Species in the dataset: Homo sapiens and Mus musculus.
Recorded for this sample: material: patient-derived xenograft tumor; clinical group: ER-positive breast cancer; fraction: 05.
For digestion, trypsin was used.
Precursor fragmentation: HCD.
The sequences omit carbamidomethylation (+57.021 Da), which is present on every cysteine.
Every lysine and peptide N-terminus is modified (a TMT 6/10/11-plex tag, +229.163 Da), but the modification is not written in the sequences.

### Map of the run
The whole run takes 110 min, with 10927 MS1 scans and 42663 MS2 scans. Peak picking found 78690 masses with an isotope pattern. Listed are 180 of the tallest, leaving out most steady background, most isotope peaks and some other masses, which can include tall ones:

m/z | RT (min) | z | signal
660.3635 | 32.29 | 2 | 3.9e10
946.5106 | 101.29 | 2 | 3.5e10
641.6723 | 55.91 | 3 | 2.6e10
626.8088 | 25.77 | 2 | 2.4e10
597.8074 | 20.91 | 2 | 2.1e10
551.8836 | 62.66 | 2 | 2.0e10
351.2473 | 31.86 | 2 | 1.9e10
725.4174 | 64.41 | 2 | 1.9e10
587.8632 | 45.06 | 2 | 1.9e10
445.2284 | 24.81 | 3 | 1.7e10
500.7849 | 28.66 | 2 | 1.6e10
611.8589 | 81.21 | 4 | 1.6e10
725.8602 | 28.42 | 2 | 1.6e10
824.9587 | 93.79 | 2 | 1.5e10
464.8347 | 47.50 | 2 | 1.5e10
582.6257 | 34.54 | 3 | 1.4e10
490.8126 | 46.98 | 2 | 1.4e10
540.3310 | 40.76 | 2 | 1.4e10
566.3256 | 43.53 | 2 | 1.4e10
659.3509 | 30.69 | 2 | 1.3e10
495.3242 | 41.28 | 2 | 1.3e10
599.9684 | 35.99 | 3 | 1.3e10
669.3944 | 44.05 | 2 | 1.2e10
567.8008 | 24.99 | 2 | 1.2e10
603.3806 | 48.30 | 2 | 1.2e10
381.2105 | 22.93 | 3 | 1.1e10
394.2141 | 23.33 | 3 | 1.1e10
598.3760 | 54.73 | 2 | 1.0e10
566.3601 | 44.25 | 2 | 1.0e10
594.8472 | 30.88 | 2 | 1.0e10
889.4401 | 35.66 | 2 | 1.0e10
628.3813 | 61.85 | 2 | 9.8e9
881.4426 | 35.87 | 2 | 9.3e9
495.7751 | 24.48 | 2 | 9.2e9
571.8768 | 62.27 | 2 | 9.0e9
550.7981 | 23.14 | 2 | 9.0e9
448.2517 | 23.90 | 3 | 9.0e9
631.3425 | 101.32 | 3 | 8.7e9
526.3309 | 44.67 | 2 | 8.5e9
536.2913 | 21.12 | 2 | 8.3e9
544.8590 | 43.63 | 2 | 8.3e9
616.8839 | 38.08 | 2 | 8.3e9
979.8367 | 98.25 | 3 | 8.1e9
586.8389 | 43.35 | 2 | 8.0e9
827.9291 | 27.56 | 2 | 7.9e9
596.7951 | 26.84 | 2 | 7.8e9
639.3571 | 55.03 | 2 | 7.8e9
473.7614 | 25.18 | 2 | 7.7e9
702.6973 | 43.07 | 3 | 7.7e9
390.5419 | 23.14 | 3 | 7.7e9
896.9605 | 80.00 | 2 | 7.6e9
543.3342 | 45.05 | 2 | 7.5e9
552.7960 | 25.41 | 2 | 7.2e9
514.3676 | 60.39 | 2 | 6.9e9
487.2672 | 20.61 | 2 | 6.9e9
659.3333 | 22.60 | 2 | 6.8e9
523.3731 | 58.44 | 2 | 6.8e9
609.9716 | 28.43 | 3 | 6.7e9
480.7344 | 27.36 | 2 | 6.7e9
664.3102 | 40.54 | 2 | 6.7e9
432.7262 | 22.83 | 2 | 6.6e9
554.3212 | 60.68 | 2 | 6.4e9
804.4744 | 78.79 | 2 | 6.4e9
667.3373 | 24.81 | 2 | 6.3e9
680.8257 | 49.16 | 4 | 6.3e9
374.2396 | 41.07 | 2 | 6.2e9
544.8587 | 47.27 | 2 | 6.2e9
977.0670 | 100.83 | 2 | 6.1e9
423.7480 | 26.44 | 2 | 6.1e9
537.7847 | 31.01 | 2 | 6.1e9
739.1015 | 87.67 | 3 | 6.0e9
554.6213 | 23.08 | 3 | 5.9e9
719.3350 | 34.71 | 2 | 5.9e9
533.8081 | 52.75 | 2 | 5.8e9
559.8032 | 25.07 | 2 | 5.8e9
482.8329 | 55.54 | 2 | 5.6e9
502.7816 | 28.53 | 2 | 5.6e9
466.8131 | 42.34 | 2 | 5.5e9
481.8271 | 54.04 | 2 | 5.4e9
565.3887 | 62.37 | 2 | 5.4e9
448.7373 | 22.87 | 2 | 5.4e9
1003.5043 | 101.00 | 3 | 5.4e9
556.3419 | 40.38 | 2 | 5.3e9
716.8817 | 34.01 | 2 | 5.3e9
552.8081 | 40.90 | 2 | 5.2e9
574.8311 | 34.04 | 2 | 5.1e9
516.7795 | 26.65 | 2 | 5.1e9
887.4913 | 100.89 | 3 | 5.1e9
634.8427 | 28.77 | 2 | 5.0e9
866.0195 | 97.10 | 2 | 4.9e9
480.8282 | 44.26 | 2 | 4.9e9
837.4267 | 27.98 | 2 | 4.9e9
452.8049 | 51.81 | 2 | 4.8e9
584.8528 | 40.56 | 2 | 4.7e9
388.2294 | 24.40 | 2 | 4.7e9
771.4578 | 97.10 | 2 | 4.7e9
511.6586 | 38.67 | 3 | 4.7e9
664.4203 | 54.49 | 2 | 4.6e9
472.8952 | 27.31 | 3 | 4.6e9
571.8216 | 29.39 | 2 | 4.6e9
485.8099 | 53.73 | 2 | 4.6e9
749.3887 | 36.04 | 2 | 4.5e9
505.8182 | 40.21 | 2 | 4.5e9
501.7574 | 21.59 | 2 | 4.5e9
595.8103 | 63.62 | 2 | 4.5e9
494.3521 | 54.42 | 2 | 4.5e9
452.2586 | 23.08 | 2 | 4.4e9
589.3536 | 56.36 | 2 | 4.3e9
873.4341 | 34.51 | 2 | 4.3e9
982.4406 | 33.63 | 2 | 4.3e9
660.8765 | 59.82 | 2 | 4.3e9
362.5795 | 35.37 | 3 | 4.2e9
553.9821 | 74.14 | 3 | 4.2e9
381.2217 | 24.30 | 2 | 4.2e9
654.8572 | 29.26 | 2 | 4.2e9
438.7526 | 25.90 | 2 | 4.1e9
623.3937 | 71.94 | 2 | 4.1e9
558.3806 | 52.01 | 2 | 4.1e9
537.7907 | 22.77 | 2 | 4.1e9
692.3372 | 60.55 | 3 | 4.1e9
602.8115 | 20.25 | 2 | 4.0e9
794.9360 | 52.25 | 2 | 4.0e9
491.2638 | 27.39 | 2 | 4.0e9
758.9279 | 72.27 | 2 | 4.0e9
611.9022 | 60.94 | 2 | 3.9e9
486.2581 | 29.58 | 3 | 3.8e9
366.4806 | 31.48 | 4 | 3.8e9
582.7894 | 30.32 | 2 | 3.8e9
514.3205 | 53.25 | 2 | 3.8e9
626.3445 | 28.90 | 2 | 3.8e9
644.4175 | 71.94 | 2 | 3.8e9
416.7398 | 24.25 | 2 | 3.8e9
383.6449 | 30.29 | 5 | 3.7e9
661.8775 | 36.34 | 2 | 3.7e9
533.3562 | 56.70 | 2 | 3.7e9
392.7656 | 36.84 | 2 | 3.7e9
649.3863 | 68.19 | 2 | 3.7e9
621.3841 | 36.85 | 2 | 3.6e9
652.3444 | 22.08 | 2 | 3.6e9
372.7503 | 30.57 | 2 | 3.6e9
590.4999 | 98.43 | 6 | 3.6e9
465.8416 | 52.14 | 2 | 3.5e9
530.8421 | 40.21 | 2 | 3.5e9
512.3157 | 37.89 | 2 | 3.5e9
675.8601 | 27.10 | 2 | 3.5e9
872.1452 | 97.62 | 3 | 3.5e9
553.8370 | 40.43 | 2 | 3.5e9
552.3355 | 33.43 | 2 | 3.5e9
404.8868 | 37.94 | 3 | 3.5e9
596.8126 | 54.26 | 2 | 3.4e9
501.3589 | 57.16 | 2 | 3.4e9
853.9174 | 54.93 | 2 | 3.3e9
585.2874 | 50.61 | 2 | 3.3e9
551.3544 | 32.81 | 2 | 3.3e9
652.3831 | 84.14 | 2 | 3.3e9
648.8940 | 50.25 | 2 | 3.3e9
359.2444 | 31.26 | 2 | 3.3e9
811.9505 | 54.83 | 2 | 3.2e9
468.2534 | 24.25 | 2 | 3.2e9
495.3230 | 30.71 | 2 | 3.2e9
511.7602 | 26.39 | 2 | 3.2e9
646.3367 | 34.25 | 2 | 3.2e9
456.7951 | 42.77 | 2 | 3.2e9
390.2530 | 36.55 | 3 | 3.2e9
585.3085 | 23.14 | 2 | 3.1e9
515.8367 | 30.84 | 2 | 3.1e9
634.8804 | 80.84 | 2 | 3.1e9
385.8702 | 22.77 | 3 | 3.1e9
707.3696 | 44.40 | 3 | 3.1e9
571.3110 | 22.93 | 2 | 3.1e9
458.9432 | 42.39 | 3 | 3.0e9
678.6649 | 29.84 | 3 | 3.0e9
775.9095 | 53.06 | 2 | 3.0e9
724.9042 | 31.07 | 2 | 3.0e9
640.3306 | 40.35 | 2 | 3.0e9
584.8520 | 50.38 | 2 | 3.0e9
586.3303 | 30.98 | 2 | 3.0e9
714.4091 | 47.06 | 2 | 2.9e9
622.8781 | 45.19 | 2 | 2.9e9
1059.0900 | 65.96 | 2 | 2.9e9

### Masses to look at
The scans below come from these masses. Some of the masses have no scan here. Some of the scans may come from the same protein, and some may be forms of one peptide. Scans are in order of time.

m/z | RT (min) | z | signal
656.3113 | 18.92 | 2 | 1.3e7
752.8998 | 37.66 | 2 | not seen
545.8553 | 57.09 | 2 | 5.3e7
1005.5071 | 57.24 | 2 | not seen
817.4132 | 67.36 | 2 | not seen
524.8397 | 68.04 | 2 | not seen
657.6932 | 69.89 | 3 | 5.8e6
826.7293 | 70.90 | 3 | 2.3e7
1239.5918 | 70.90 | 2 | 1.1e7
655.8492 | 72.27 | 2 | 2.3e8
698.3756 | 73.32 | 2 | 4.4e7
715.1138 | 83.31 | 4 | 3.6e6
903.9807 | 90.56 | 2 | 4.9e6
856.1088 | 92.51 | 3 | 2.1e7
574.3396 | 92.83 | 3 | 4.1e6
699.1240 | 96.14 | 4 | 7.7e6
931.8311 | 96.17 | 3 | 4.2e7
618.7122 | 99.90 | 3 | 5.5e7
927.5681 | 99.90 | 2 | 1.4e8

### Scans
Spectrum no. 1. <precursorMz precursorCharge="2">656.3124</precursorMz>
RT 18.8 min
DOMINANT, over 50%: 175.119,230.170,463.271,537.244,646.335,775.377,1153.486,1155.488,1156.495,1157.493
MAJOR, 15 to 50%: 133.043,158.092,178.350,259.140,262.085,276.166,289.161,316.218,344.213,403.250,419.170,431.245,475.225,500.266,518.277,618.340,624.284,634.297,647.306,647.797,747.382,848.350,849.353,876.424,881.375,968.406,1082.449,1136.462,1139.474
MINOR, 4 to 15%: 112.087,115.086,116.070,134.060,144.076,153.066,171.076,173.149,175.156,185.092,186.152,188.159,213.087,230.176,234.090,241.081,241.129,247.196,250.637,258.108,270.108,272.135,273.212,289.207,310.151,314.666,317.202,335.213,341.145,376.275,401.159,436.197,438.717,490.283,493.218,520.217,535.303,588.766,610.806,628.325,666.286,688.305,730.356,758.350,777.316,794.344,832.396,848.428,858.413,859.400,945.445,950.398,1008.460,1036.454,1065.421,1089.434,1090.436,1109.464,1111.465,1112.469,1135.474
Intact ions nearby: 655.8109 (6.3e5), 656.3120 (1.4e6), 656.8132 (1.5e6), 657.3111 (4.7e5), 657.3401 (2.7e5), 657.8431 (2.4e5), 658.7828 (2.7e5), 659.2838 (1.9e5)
Plausible peptides:
1) NSSQETCTR, probability 99%
Source protein: Glutamine-dependent NAD(+) synthetase (NADSYN1, Q6IA69)
Annotation:
ion	m/z
y1	175.119
y2	276.166
y3	436.197
y4	537.244
y5	666.286
y6	794.344
y7	881.375
y8	968.406
b1	344.213
b2	431.245
b3	518.277
b4	646.335
b5	775.377
b6	876.424
b7	1036.454
y1-17	158.092
y2-17	259.140
y3-17	419.170
y4-17	520.217
y6-17	777.316
y8-18	950.398
b3-18	500.266
b4-18	628.325
b5-17	758.350
b6-18	858.413
b6-17	859.400
a1	316.218
a2	403.250
a3	490.283
a4	618.340
a5	747.382
a6	848.428
a7	1008.460
parent-18^2	647.306
parent-17^2	647.797
imm(R-17)	112.087
imm(C(cam))	133.043
whole tag	230.170

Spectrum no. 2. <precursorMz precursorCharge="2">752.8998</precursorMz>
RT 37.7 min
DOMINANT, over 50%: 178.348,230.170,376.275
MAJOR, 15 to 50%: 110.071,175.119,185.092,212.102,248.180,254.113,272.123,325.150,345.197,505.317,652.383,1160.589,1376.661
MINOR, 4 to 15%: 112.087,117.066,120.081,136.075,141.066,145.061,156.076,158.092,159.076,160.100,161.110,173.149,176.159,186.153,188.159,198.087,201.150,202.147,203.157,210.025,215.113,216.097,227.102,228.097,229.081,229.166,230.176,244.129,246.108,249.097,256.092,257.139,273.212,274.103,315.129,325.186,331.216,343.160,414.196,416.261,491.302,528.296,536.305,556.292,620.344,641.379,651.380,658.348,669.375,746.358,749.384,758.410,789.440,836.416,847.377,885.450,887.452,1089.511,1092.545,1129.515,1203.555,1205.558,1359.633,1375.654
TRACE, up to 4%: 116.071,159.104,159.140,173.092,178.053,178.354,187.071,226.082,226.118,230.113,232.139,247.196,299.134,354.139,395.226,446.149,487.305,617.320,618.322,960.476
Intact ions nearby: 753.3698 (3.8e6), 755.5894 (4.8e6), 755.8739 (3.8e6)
Plausible peptides:
1) DPNLSEEDK, probability 90%
Source protein: Transport and Golgi organization protein 1 homolog (Mia3, Q8BI84, Mus musculus)
Annotation:
ion	m/z
y1	376.275
y2	491.302
y3	620.344
y4	749.384
y5	836.416
y8	1160.589
b1	345.197
b3	556.292
b4	669.375
b6	885.450
b8	1129.515
a3	528.296
a4	641.379
whole tag	230.170

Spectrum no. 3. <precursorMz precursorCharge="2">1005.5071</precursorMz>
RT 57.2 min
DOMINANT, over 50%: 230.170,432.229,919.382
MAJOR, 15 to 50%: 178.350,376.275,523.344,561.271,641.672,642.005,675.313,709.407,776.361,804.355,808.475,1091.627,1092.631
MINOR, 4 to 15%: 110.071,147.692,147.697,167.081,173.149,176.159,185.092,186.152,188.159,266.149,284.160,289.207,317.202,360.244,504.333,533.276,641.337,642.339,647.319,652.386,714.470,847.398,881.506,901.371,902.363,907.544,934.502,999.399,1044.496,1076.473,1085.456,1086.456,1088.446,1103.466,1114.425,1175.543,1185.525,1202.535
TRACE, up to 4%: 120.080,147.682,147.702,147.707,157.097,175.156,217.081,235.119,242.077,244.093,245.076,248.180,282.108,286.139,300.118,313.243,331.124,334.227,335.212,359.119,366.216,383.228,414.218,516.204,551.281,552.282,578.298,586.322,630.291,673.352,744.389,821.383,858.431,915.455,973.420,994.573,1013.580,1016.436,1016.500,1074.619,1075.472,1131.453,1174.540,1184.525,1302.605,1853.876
Plausible peptides:
1) SDENEDPSVVGEFK, probability 99%
Source protein: Myoferlin (MYOF, Q9NZM1)
Annotation:
ion	m/z
y1	376.275
y2	523.344
y3	652.386
y4	709.407
y5	808.475
y6	907.544
y7	994.573
y8	1091.627
b1	317.202
b2	432.229
b3	561.271
b4	675.313
b5	804.355
b6	919.382
b7	1016.436
b8	1103.466
b9	1202.535
b2-18	414.218
b6-18	901.371
b6-17	902.363
b8-18	1085.456
b9-18	1184.525
a1	289.207
a3	533.276
a4	647.319
a5	776.361
a8	1075.472
a9	1174.540
int VG	157.097
int PS-18	167.081
int PS	185.092
int DE-28	217.081
int EN	244.093
int DE	245.076
int PSV-18	266.149
int DPS-18	282.108
int PSV	284.160
int VGE	286.139
int DPS	300.118
int DEN	359.119
int PSVV	383.228
imm(F)	120.080
whole tag	230.170
a8+i	1076.473

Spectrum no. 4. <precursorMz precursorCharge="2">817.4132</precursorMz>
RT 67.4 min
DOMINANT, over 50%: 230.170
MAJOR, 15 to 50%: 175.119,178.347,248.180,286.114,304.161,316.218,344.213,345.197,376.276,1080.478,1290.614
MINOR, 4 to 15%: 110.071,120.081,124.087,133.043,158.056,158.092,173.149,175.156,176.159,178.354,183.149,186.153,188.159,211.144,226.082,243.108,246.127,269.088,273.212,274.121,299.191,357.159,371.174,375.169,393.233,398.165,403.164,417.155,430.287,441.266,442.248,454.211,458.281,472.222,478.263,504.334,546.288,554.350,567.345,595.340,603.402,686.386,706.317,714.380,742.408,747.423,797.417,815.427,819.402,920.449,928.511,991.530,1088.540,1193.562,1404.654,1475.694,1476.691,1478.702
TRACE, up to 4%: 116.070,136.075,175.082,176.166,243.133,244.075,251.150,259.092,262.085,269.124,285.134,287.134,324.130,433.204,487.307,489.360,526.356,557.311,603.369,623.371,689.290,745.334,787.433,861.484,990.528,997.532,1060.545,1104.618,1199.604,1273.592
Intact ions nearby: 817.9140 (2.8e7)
Plausible peptides:
1) NPLCTLCLEER, probability 99%
Source protein: Peroxisome biogenesis factor 10 (PEX10, O60683)
Annotation:
ion	m/z
y1	175.119
y2	304.161
y3	433.204
y4	546.288
y5	706.317
y6	819.402
y7	920.449
y8	1080.478
y9	1193.562
y10	1290.614
b1	344.213
b2	441.266
b3	554.350
b4	714.380
b5	815.427
b6	928.511
b7	1088.540
y1-17	158.092
y2-17	287.134
y5-17	689.290
y10-17	1273.592
b5-18	797.417
a1	316.218
a3	526.356
a4	686.386
a5	787.433
a7	1060.545
int LCT-18	357.159
int PLC	371.174
int LCT	375.169
int CLE	403.164
int PLCT	472.222
int PLCTLC	745.334
imm(C(cam))	133.043
whole tag	230.170

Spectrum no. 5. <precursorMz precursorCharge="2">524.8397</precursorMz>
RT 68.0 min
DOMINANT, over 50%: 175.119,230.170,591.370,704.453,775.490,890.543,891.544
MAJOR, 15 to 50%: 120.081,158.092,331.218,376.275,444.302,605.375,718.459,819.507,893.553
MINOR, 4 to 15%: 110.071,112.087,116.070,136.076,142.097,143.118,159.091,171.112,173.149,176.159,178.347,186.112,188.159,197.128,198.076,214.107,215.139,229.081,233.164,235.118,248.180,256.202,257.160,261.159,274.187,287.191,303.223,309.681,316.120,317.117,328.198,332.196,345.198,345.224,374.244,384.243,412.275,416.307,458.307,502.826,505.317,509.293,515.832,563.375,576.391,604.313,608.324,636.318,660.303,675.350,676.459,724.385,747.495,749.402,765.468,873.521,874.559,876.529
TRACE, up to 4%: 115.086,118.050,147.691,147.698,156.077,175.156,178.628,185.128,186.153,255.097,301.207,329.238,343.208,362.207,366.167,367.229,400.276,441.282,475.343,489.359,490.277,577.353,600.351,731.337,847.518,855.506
Plausible peptides:
1) TLFLAVR, probability 99%
Source protein: Activator of 90 kDa heat shock protein ATPase homolog 1 (Ahsa1, Q8BK64, Mus musculus)
Annotation:
ion	m/z
y1	175.119
y2	274.187
y3	345.224
y4	458.307
y5	605.375
y6	718.459
b1	331.218
b2	444.302
b3	591.370
b4	704.453
b5	775.490
b6	874.559
y1-17	158.092
y2-17	257.160
y3-17	328.198
y4-17	441.282
a1	303.223
a2	416.307
a3	563.375
a4	676.459
a5	747.495
parent-18^2	515.832
int AV-28	143.118
int AV	171.112
int LA	185.128
int LF-28	233.164
int LF	261.159
int FLA	332.196
int LFL	374.244
imm(R-17)	112.087
imm(F)	120.081
whole tag	230.170

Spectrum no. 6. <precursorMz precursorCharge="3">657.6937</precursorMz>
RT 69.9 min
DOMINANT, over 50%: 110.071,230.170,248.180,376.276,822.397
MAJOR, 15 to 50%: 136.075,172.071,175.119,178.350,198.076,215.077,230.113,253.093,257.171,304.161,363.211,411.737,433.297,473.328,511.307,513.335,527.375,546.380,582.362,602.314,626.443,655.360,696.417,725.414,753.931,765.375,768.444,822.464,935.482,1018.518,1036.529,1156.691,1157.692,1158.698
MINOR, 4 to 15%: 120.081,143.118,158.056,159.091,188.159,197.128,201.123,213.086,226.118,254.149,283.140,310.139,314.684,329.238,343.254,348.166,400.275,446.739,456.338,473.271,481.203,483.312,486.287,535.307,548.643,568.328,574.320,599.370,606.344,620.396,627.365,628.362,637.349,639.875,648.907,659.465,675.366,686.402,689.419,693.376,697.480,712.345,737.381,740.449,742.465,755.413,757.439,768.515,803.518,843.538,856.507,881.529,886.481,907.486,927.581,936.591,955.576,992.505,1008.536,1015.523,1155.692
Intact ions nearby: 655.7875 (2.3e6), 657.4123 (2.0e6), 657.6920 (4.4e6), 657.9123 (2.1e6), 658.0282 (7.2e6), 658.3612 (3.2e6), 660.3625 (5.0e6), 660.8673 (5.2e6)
Plausible peptides:
1) GWEYGITIPPDHK, probability 99%
Source protein: Myoferlin (MYOF, Q9NZM1)
Annotation:
ion	m/z
y1	376.276
y2	513.335
y2^2	257.171
y3	628.362
y3^2	314.684
y4	725.414
y4^2	363.211
y5	822.464
y5^2	411.737
b2	473.271
b3	602.314
b4	765.375
b5	822.397
b6	935.482
b7	1036.529
b7-18	1018.518
a3	574.320
a4	737.381
a6	907.486
a7	1008.536
int PPD	310.139
imm(H)	110.071
imm(Y)	136.075
imm(W)	159.091
whole tag	230.170

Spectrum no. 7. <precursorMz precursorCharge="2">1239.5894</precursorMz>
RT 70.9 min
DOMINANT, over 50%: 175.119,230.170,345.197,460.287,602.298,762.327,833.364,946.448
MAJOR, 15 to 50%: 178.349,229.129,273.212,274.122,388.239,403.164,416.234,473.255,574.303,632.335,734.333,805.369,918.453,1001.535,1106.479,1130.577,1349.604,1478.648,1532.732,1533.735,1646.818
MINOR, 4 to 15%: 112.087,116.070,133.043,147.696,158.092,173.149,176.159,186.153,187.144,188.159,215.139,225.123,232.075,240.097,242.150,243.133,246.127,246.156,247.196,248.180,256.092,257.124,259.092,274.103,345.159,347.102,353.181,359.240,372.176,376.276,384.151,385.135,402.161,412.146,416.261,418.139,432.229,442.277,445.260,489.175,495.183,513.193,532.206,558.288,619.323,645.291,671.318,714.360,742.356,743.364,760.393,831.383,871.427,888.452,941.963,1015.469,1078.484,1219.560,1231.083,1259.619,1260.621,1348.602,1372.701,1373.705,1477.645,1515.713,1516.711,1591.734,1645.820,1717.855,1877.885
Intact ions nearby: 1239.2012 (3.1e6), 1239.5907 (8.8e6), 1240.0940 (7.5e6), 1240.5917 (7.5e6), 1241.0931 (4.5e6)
Plausible peptides:
1) DAGECAICLEELQQGDTIAR, probability 99%
Source protein: E3 ubiquitin-protein ligase ZNRF2 (ZNRF2, Q8NHG8)
Annotation:
ion	m/z
y1	175.119
y2	246.156
y3	359.240
y4	460.287
y6	632.335
y7	760.393
y8	888.452
y9	1001.535
y10	1130.577
y11	1259.619
y12	1372.701
y13	1532.732
y14	1645.820
b1	345.197
b2	416.234
b3	473.255
b4	602.298
b5	762.327
b6	833.364
b7	946.448
b8	1106.479
b9	1219.560
b10	1348.602
b11	1477.645
y1-17	158.092
y2-17	229.129
y4-18	442.277
y5-17	558.288
y7-17	743.364
y8-17	871.427
y13-17	1515.713
a2	388.239
a3	445.260
a4	574.303
a5	734.333
a6	805.369
a7	918.453
a8	1078.484
parent-17^2	1231.083
int TI-28	187.144
int TI	215.139
int LE-18	225.123
int CA	232.075
int LQ	242.150
int LE	243.133
int IC-28	246.127
int GDT-18	256.092
int QQ	257.124
int EE	259.092
int GDT	274.103
int IC	274.122
int CAI	345.159
int GEC	347.102
int LEE	372.176
int QGDT	402.161
int CLE	403.164
int AGEC	418.139
int CLEE	532.206
imm(R-17)	112.087
imm(C(cam))	133.043
whole tag	230.170
y11+i	1260.621
b10+i	1349.604
y12+i	1373.705
b11+i	1478.648
y13-17+i	1516.711
y13+i	1533.735

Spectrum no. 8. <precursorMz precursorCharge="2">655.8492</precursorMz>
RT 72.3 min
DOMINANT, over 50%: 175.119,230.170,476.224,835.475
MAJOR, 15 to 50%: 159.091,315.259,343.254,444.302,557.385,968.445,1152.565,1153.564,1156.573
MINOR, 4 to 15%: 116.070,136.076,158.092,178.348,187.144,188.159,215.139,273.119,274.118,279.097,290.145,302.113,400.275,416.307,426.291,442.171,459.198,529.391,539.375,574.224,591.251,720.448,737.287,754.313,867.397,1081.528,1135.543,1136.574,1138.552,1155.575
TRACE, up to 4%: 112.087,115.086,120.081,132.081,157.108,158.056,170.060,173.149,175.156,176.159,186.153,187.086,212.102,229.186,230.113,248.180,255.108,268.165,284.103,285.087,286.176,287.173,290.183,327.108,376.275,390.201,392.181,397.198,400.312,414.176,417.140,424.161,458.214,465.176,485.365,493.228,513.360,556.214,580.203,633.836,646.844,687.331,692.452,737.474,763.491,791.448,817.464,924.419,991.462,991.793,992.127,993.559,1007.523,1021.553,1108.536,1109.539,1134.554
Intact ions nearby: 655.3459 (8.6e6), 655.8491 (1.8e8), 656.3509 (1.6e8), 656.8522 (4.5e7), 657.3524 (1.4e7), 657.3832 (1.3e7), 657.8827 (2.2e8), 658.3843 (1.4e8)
Plausible peptides:
1) LTIYDWDR, probability 99%
Source protein: Myoferlin (MYOF, Q9NZM1)
Annotation:
ion	m/z
y1	175.119
y2	290.145
y3	476.224
y4	591.251
y5	754.313
y6	867.397
y7	968.445
b1	343.254
b2	444.302
b3	557.385
b4	720.448
b5	835.475
b6	1021.553
b7	1136.574
y1-18	157.108
y1-17	158.092
y2-17	273.119
y3-18	458.214
y3-17	459.198
y4-17	574.224
y5-17	737.287
b2-18	426.291
b3-18	539.375
b5-18	817.464
a1	315.259
a2	416.307
a3	529.391
a4	692.452
a6	993.559
parent-18^2	646.844
int TI-28	187.144
int TI	215.139
int DW-28	274.118
int YD	279.097
int DW	302.113
int IYD	392.181
int DWD	417.140
int YDW	465.176
int TIYD	493.228
int YDWD	580.203
imm(R-17)	112.087
imm(Y)	136.076
imm(W)	159.091
whole tag	230.170

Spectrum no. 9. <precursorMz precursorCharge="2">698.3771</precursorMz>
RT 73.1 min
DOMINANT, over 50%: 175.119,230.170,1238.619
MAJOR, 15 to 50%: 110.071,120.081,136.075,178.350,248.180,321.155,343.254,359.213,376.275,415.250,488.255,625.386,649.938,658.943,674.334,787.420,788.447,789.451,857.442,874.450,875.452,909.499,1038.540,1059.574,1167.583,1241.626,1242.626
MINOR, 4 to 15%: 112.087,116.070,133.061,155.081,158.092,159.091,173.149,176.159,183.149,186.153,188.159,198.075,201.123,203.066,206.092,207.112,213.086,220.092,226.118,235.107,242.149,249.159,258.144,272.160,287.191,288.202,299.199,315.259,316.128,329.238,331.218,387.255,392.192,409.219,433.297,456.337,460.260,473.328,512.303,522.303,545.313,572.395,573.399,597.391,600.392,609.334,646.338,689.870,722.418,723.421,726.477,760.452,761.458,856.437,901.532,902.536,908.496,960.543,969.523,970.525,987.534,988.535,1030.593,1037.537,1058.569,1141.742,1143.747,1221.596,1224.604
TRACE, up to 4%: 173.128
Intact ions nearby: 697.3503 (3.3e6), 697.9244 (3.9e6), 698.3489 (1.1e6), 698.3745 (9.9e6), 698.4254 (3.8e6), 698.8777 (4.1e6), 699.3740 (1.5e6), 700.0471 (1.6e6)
Plausible peptides:
1) EEWISLAYR, probability 99%
Source protein: Alpha-1,2-mannosyltransferase ALG9 (ALG9, Q9H6U8)
Annotation:
ion	m/z
y1	175.119
y3	409.219
y4	522.303
y5	609.334
y6	722.418
y7	908.496
y8	1037.537
b1	359.213
b2	488.255
b3	674.334
b4	787.420
b5	874.450
b6	987.534
b7	1058.569
y1-17	158.092
y2-17	321.155
y3-17	392.192
b5-18	856.437
b6-18	969.523
a1	331.218
a2	460.260
a3	646.338
int SLA	272.160
imm(R-17)	112.087
imm(Y)	136.075
imm(W)	159.091
whole tag	230.170

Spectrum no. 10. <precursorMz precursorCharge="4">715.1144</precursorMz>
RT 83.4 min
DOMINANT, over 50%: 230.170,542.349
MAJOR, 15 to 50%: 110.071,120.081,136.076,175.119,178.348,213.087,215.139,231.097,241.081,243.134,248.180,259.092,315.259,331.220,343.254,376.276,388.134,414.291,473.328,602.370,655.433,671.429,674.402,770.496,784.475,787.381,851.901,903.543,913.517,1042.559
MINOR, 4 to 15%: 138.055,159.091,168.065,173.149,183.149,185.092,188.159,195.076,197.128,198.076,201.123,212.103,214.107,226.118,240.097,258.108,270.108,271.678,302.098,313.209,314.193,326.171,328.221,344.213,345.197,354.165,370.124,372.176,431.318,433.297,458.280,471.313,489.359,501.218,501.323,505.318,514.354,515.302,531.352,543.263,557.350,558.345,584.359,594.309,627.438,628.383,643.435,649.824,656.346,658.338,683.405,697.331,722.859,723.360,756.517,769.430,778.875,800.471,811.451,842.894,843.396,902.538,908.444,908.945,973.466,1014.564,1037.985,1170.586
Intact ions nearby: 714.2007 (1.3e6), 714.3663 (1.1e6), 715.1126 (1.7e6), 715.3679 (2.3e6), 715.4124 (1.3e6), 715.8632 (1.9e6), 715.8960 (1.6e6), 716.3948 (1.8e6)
Plausible peptides: none found

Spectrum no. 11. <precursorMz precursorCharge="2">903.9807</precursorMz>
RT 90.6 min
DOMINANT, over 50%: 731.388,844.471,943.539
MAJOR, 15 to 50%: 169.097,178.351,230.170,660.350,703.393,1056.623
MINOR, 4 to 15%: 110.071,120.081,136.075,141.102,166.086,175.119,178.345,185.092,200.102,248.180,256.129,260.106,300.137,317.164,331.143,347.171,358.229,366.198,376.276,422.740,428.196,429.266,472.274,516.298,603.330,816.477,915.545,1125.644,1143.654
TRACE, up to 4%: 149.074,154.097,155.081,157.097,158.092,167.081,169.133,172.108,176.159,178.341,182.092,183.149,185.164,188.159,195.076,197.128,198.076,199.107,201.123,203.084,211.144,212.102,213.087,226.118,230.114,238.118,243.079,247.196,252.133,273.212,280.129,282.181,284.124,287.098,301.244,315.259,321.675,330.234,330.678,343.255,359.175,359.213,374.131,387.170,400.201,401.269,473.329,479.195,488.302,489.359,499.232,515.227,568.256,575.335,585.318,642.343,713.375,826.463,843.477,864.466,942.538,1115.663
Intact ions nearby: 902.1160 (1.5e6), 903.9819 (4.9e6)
Plausible peptides:
1) QASSGAIVLSPAMQAF, probability 99%
Source protein: Nck-associated protein 1-like (Nckap1l, Q8K1X4, Mus musculus)
Annotation:
ion	m/z
y1	166.086
b1	358.229
b2	429.266
b3	516.298
b4	603.330
b5	660.350
b6	731.388
b7	844.471
b8	943.539
b9	1056.623
b10	1143.654
y3-18	347.171
y4-17	479.195
b4-18	585.318
b5-18	642.343
b6-18	713.375
b7-18	826.463
b10-18	1125.644
a1	330.234
a2	401.269
a3	488.302
a4	575.335
a6	703.393
a7	816.477
a8	915.545
a10	1115.663
int PA-28	141.102
int SP-28	157.097
int SP-18	167.081
int PA	169.097
int QA-28	172.108
int SP	185.092
int QA	200.102
int LS	201.123
int AM	203.084
int SPA-18	238.118
int SPA	256.129
int MQ	260.106
int PAM	300.137
int AMQ	331.143
int SPAM	387.170
int PAMQ	428.196
int PAMQA	499.232
imm(F)	120.081
whole tag	230.170

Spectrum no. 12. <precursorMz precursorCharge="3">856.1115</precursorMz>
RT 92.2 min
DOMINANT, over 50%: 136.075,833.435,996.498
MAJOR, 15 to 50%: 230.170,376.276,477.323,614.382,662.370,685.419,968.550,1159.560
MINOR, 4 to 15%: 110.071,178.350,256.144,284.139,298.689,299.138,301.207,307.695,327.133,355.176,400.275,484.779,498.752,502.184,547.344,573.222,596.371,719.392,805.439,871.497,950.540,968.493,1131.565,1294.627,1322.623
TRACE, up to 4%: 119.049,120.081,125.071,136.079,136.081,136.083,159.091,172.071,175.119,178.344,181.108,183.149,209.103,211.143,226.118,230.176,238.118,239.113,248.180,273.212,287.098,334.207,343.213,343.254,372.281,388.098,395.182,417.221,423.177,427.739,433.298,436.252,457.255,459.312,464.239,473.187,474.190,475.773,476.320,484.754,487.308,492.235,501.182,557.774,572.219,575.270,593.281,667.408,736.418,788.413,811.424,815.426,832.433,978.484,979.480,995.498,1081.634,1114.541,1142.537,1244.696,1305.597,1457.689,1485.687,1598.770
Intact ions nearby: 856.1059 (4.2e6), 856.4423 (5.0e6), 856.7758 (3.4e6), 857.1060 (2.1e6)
Plausible peptides:
1) AVFDGNYYYYLPWAHTK, probability 99%
Source protein: Myoferlin (MYOF, Q9NZM1)
Annotation:
ion	m/z
y1	376.276
y2	477.323
y3	614.382
y3^2	307.695
y4	685.419
y4^2	343.213
y5	871.497
y5^2	436.252
y6	968.550
y6^2	484.779
y7	1081.634
y8	1244.696
b1	301.207
b2	400.275
b3	547.344
b4	662.370
b5	719.392
b6	833.435
b7	996.498
b8	1159.560
b9	1322.623
b10	1485.687
b11	1598.770
y2-18	459.312
y3-18	596.371
y3-18^2	298.689
y4-18	667.408
y4-18^2	334.207
y5-17^2	427.739
y6-18	950.540
y6-18^2	475.773
b6-18	815.426
b7-18	978.484
b7-17	979.480
b8-17	1142.537
b9-17	1305.597
a1	273.212
a2	372.281
a6	805.439
a8	1131.565
a9	1294.627
a10	1457.689
int GN	172.071
int AH-28	181.108
int LP-28	183.149
int AH	209.103
int LP	211.143
int HT	239.113
int PW-28	256.144
int PW	284.139
int DGN	287.098
int YY-28	299.138
int YY	327.133
int PWA	355.176
int WAH	395.182
int PWAH	492.235
int PWAHT	593.281
imm(H)	110.071
imm(F)	120.081
imm(Y)	136.075
imm(W)	159.091
whole tag	230.170

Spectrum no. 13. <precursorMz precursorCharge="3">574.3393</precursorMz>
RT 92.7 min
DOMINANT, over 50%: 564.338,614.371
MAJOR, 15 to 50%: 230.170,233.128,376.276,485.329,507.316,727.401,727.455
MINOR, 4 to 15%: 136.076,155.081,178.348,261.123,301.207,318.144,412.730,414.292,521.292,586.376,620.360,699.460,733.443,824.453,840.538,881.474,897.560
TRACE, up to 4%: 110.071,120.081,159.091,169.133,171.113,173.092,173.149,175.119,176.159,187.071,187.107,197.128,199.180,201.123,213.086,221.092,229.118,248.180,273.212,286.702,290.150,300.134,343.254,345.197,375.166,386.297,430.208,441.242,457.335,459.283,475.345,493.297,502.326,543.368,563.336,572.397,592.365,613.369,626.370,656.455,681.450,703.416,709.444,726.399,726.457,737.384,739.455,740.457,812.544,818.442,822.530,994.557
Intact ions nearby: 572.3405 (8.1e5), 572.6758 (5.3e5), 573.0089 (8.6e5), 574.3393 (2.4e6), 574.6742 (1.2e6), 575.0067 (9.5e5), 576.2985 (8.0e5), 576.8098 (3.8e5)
Plausible peptides:
1) ALAEILGPYGMK, probability 65%
2) ALAELLGPYGMK, probability 35%
The I/L forms fit the peaks equally well.
Source protein: Nck-associated protein 1-like (Nckap1l, Q8K1X4, Mus musculus)
Annotation (top candidate):
ion	m/z
y1	376.276
y2	507.316
y3	564.338
y4	727.401
y5	824.453
y5^2	412.730
y6	881.474
y6^2	441.242
y7	994.557
b1	301.207
b2	414.292
b3	485.329
b4	614.371
b5	727.455
b6	840.538
b7	897.560
b5-18	709.444
b6-18	822.530
a1	273.212
a2	386.297
a3	457.335
a4	586.376
a5	699.460
a6	812.544
int GP	155.081
int LG	171.113
int YG	221.092
int PY-28	233.128
int PY	261.123
int GPY	318.144
int GPYG	375.166
imm(Y)	136.076
whole tag	230.170

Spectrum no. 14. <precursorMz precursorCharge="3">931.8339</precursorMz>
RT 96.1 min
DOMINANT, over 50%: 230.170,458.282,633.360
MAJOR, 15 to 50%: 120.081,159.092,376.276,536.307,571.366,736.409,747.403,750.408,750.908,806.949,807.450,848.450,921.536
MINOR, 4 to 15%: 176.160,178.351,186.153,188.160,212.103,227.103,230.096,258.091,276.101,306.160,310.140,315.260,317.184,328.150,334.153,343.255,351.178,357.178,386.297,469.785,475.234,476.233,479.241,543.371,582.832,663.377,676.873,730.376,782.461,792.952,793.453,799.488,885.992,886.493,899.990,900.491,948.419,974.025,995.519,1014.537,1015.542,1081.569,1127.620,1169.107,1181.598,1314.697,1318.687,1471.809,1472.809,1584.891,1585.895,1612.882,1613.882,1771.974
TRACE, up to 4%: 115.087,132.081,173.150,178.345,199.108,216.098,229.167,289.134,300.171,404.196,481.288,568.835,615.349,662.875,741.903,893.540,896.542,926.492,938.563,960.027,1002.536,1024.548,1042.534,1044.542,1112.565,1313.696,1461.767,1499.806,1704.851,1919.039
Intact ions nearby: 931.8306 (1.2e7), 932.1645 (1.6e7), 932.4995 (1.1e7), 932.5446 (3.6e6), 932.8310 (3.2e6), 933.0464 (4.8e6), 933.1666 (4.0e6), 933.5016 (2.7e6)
Plausible peptides:
1) LDLPNRPETSFLWFTNPCK, probability 99%
Source protein: Myoferlin (MYOF, Q9NZM1)
Annotation:
ion	m/z
y1	376.276
y2	536.307
y3	633.360
y3^2	317.184
y4	747.403
y5	848.450
y6	995.519
y7	1181.598
b1	343.255
b2	458.282
b3	571.366
b5	782.461
b6	938.563
b6^2	469.785
b8^2	582.832
b10^2	676.873
b11	1499.806
b11^2	750.408
b12	1612.882
b12^2	806.949
b13^2	899.990
y3-18	615.349
y4-17	730.376
b6-17	921.536
b15-17^2	1015.542
a1	315.260
a3	543.371
a11	1471.809
a12	1584.891
int PE-28	199.108
int PN	212.103
int TN	216.098
int PE	227.103
int PC-28	230.096
int PC	258.091
int LW	300.171
int WF-28	306.160
int PET-18	310.140
int PET	328.150
int WF	334.153
int LPNR	481.288
imm(F)	120.081
imm(W)	159.092
whole tag	230.170
b11^2+i	750.908
b12^2+i	807.450
b13^2+i	900.491
a11+i	1472.809
a12+i	1585.895
b12+i	1613.882

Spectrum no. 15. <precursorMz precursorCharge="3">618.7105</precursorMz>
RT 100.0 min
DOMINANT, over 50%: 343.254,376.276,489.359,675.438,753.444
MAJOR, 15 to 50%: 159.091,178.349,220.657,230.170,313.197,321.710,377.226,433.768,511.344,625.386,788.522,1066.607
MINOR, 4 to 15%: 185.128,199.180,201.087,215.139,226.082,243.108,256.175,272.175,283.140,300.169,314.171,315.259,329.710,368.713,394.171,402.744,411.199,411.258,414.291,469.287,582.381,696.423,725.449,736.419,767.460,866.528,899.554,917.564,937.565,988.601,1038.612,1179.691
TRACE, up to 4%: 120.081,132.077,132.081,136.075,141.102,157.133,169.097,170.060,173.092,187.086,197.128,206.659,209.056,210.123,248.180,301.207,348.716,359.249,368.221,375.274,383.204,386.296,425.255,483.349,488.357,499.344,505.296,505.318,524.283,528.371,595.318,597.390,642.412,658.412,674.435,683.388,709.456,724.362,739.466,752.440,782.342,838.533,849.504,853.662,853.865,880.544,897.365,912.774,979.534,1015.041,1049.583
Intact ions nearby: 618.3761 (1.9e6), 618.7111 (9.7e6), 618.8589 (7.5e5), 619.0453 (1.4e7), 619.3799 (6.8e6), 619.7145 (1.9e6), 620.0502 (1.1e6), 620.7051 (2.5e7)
Plausible peptides:
1) IPANQLAELWLK, probability 99%
Source protein: Myoferlin (MYOF, Q9NZM1)
Annotation:
ion	m/z
y1	376.276
y2	489.359
y3	675.438
y4	788.522
y5	917.564
y6	988.601
b1	343.254
b3	511.344
b4	625.386
b5	753.444
b6	866.528
b7	937.565
b8	1066.607
b9	1179.691
y1-17	359.249
y3-17	658.412
y3-17^2	329.710
y5-18	899.554
b5-17	736.419
b6-17	849.504
b8-17	1049.583
a1	315.259
a3	483.349
a4	597.390
a5	725.449
a6	838.533
a8	1038.612
int PA-28	141.102
int LA-28	157.133
int PA	169.097
int AE-28	173.092
int LA	185.128
int AE	201.087
int NQ	243.108
int LW-28	272.175
int PAN	283.140
int LW	300.169
int LAE	314.171
int PANQ	411.199
int PANQL	524.283
int PANQLA	595.318
imm(W)	159.091
whole tag	230.170

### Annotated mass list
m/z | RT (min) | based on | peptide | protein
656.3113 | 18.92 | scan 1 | NSSQETCTR | NADSYN1
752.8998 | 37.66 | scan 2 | DPNLSEEDK | Mia3
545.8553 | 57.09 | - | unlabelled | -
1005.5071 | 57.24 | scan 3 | SDENEDPSVVGEFK | MYOF
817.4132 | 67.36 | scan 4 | NPLCTLCLEER | PEX10
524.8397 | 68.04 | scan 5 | TLFLAVR | Ahsa1
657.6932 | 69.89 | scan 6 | GWEYGITIPPDHK | MYOF
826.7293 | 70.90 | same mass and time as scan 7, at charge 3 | DAGECAICLEELQQGDTIAR | ZNRF2
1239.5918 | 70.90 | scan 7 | DAGECAICLEELQQGDTIAR | ZNRF2
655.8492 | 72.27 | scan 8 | LTIYDWDR | MYOF
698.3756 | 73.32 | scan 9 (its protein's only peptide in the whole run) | EEWISLAYR | ALG9 (rests on one peptide)
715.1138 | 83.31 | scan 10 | unlabelled | -
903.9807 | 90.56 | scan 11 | QASSGAIVLSPAMQAF | Nckap1l
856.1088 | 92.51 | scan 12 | AVFDGNYYYYLPWAHTK | MYOF
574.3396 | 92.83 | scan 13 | ALAEILGPYGMK (I or L uncertain) | Nckap1l
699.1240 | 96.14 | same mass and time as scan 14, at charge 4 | LDLPNRPETSFLWFTNPCK | MYOF
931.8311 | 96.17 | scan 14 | LDLPNRPETSFLWFTNPCK | MYOF
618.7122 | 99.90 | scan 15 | IPANQLAELWLK | MYOF
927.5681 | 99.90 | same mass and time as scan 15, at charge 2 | IPANQLAELWLK | MYOF

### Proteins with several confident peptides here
- Scans 3, 6, 8, 12, 14 and 15: 6 peptides of Myoferlin (MYOF, Q9NZM1). These scans cover residues 440-447, 622-638, 682-693, 992-1004, 1508-1521 and 1996-2014 of its 2061 residues.
- Scans 11 and 13: 2 peptides of Nck-associated protein 1-like (Nckap1l, Q8K1X4, Mus musculus). These scans cover residues 800-815 and 839-850 of its 1134 residues.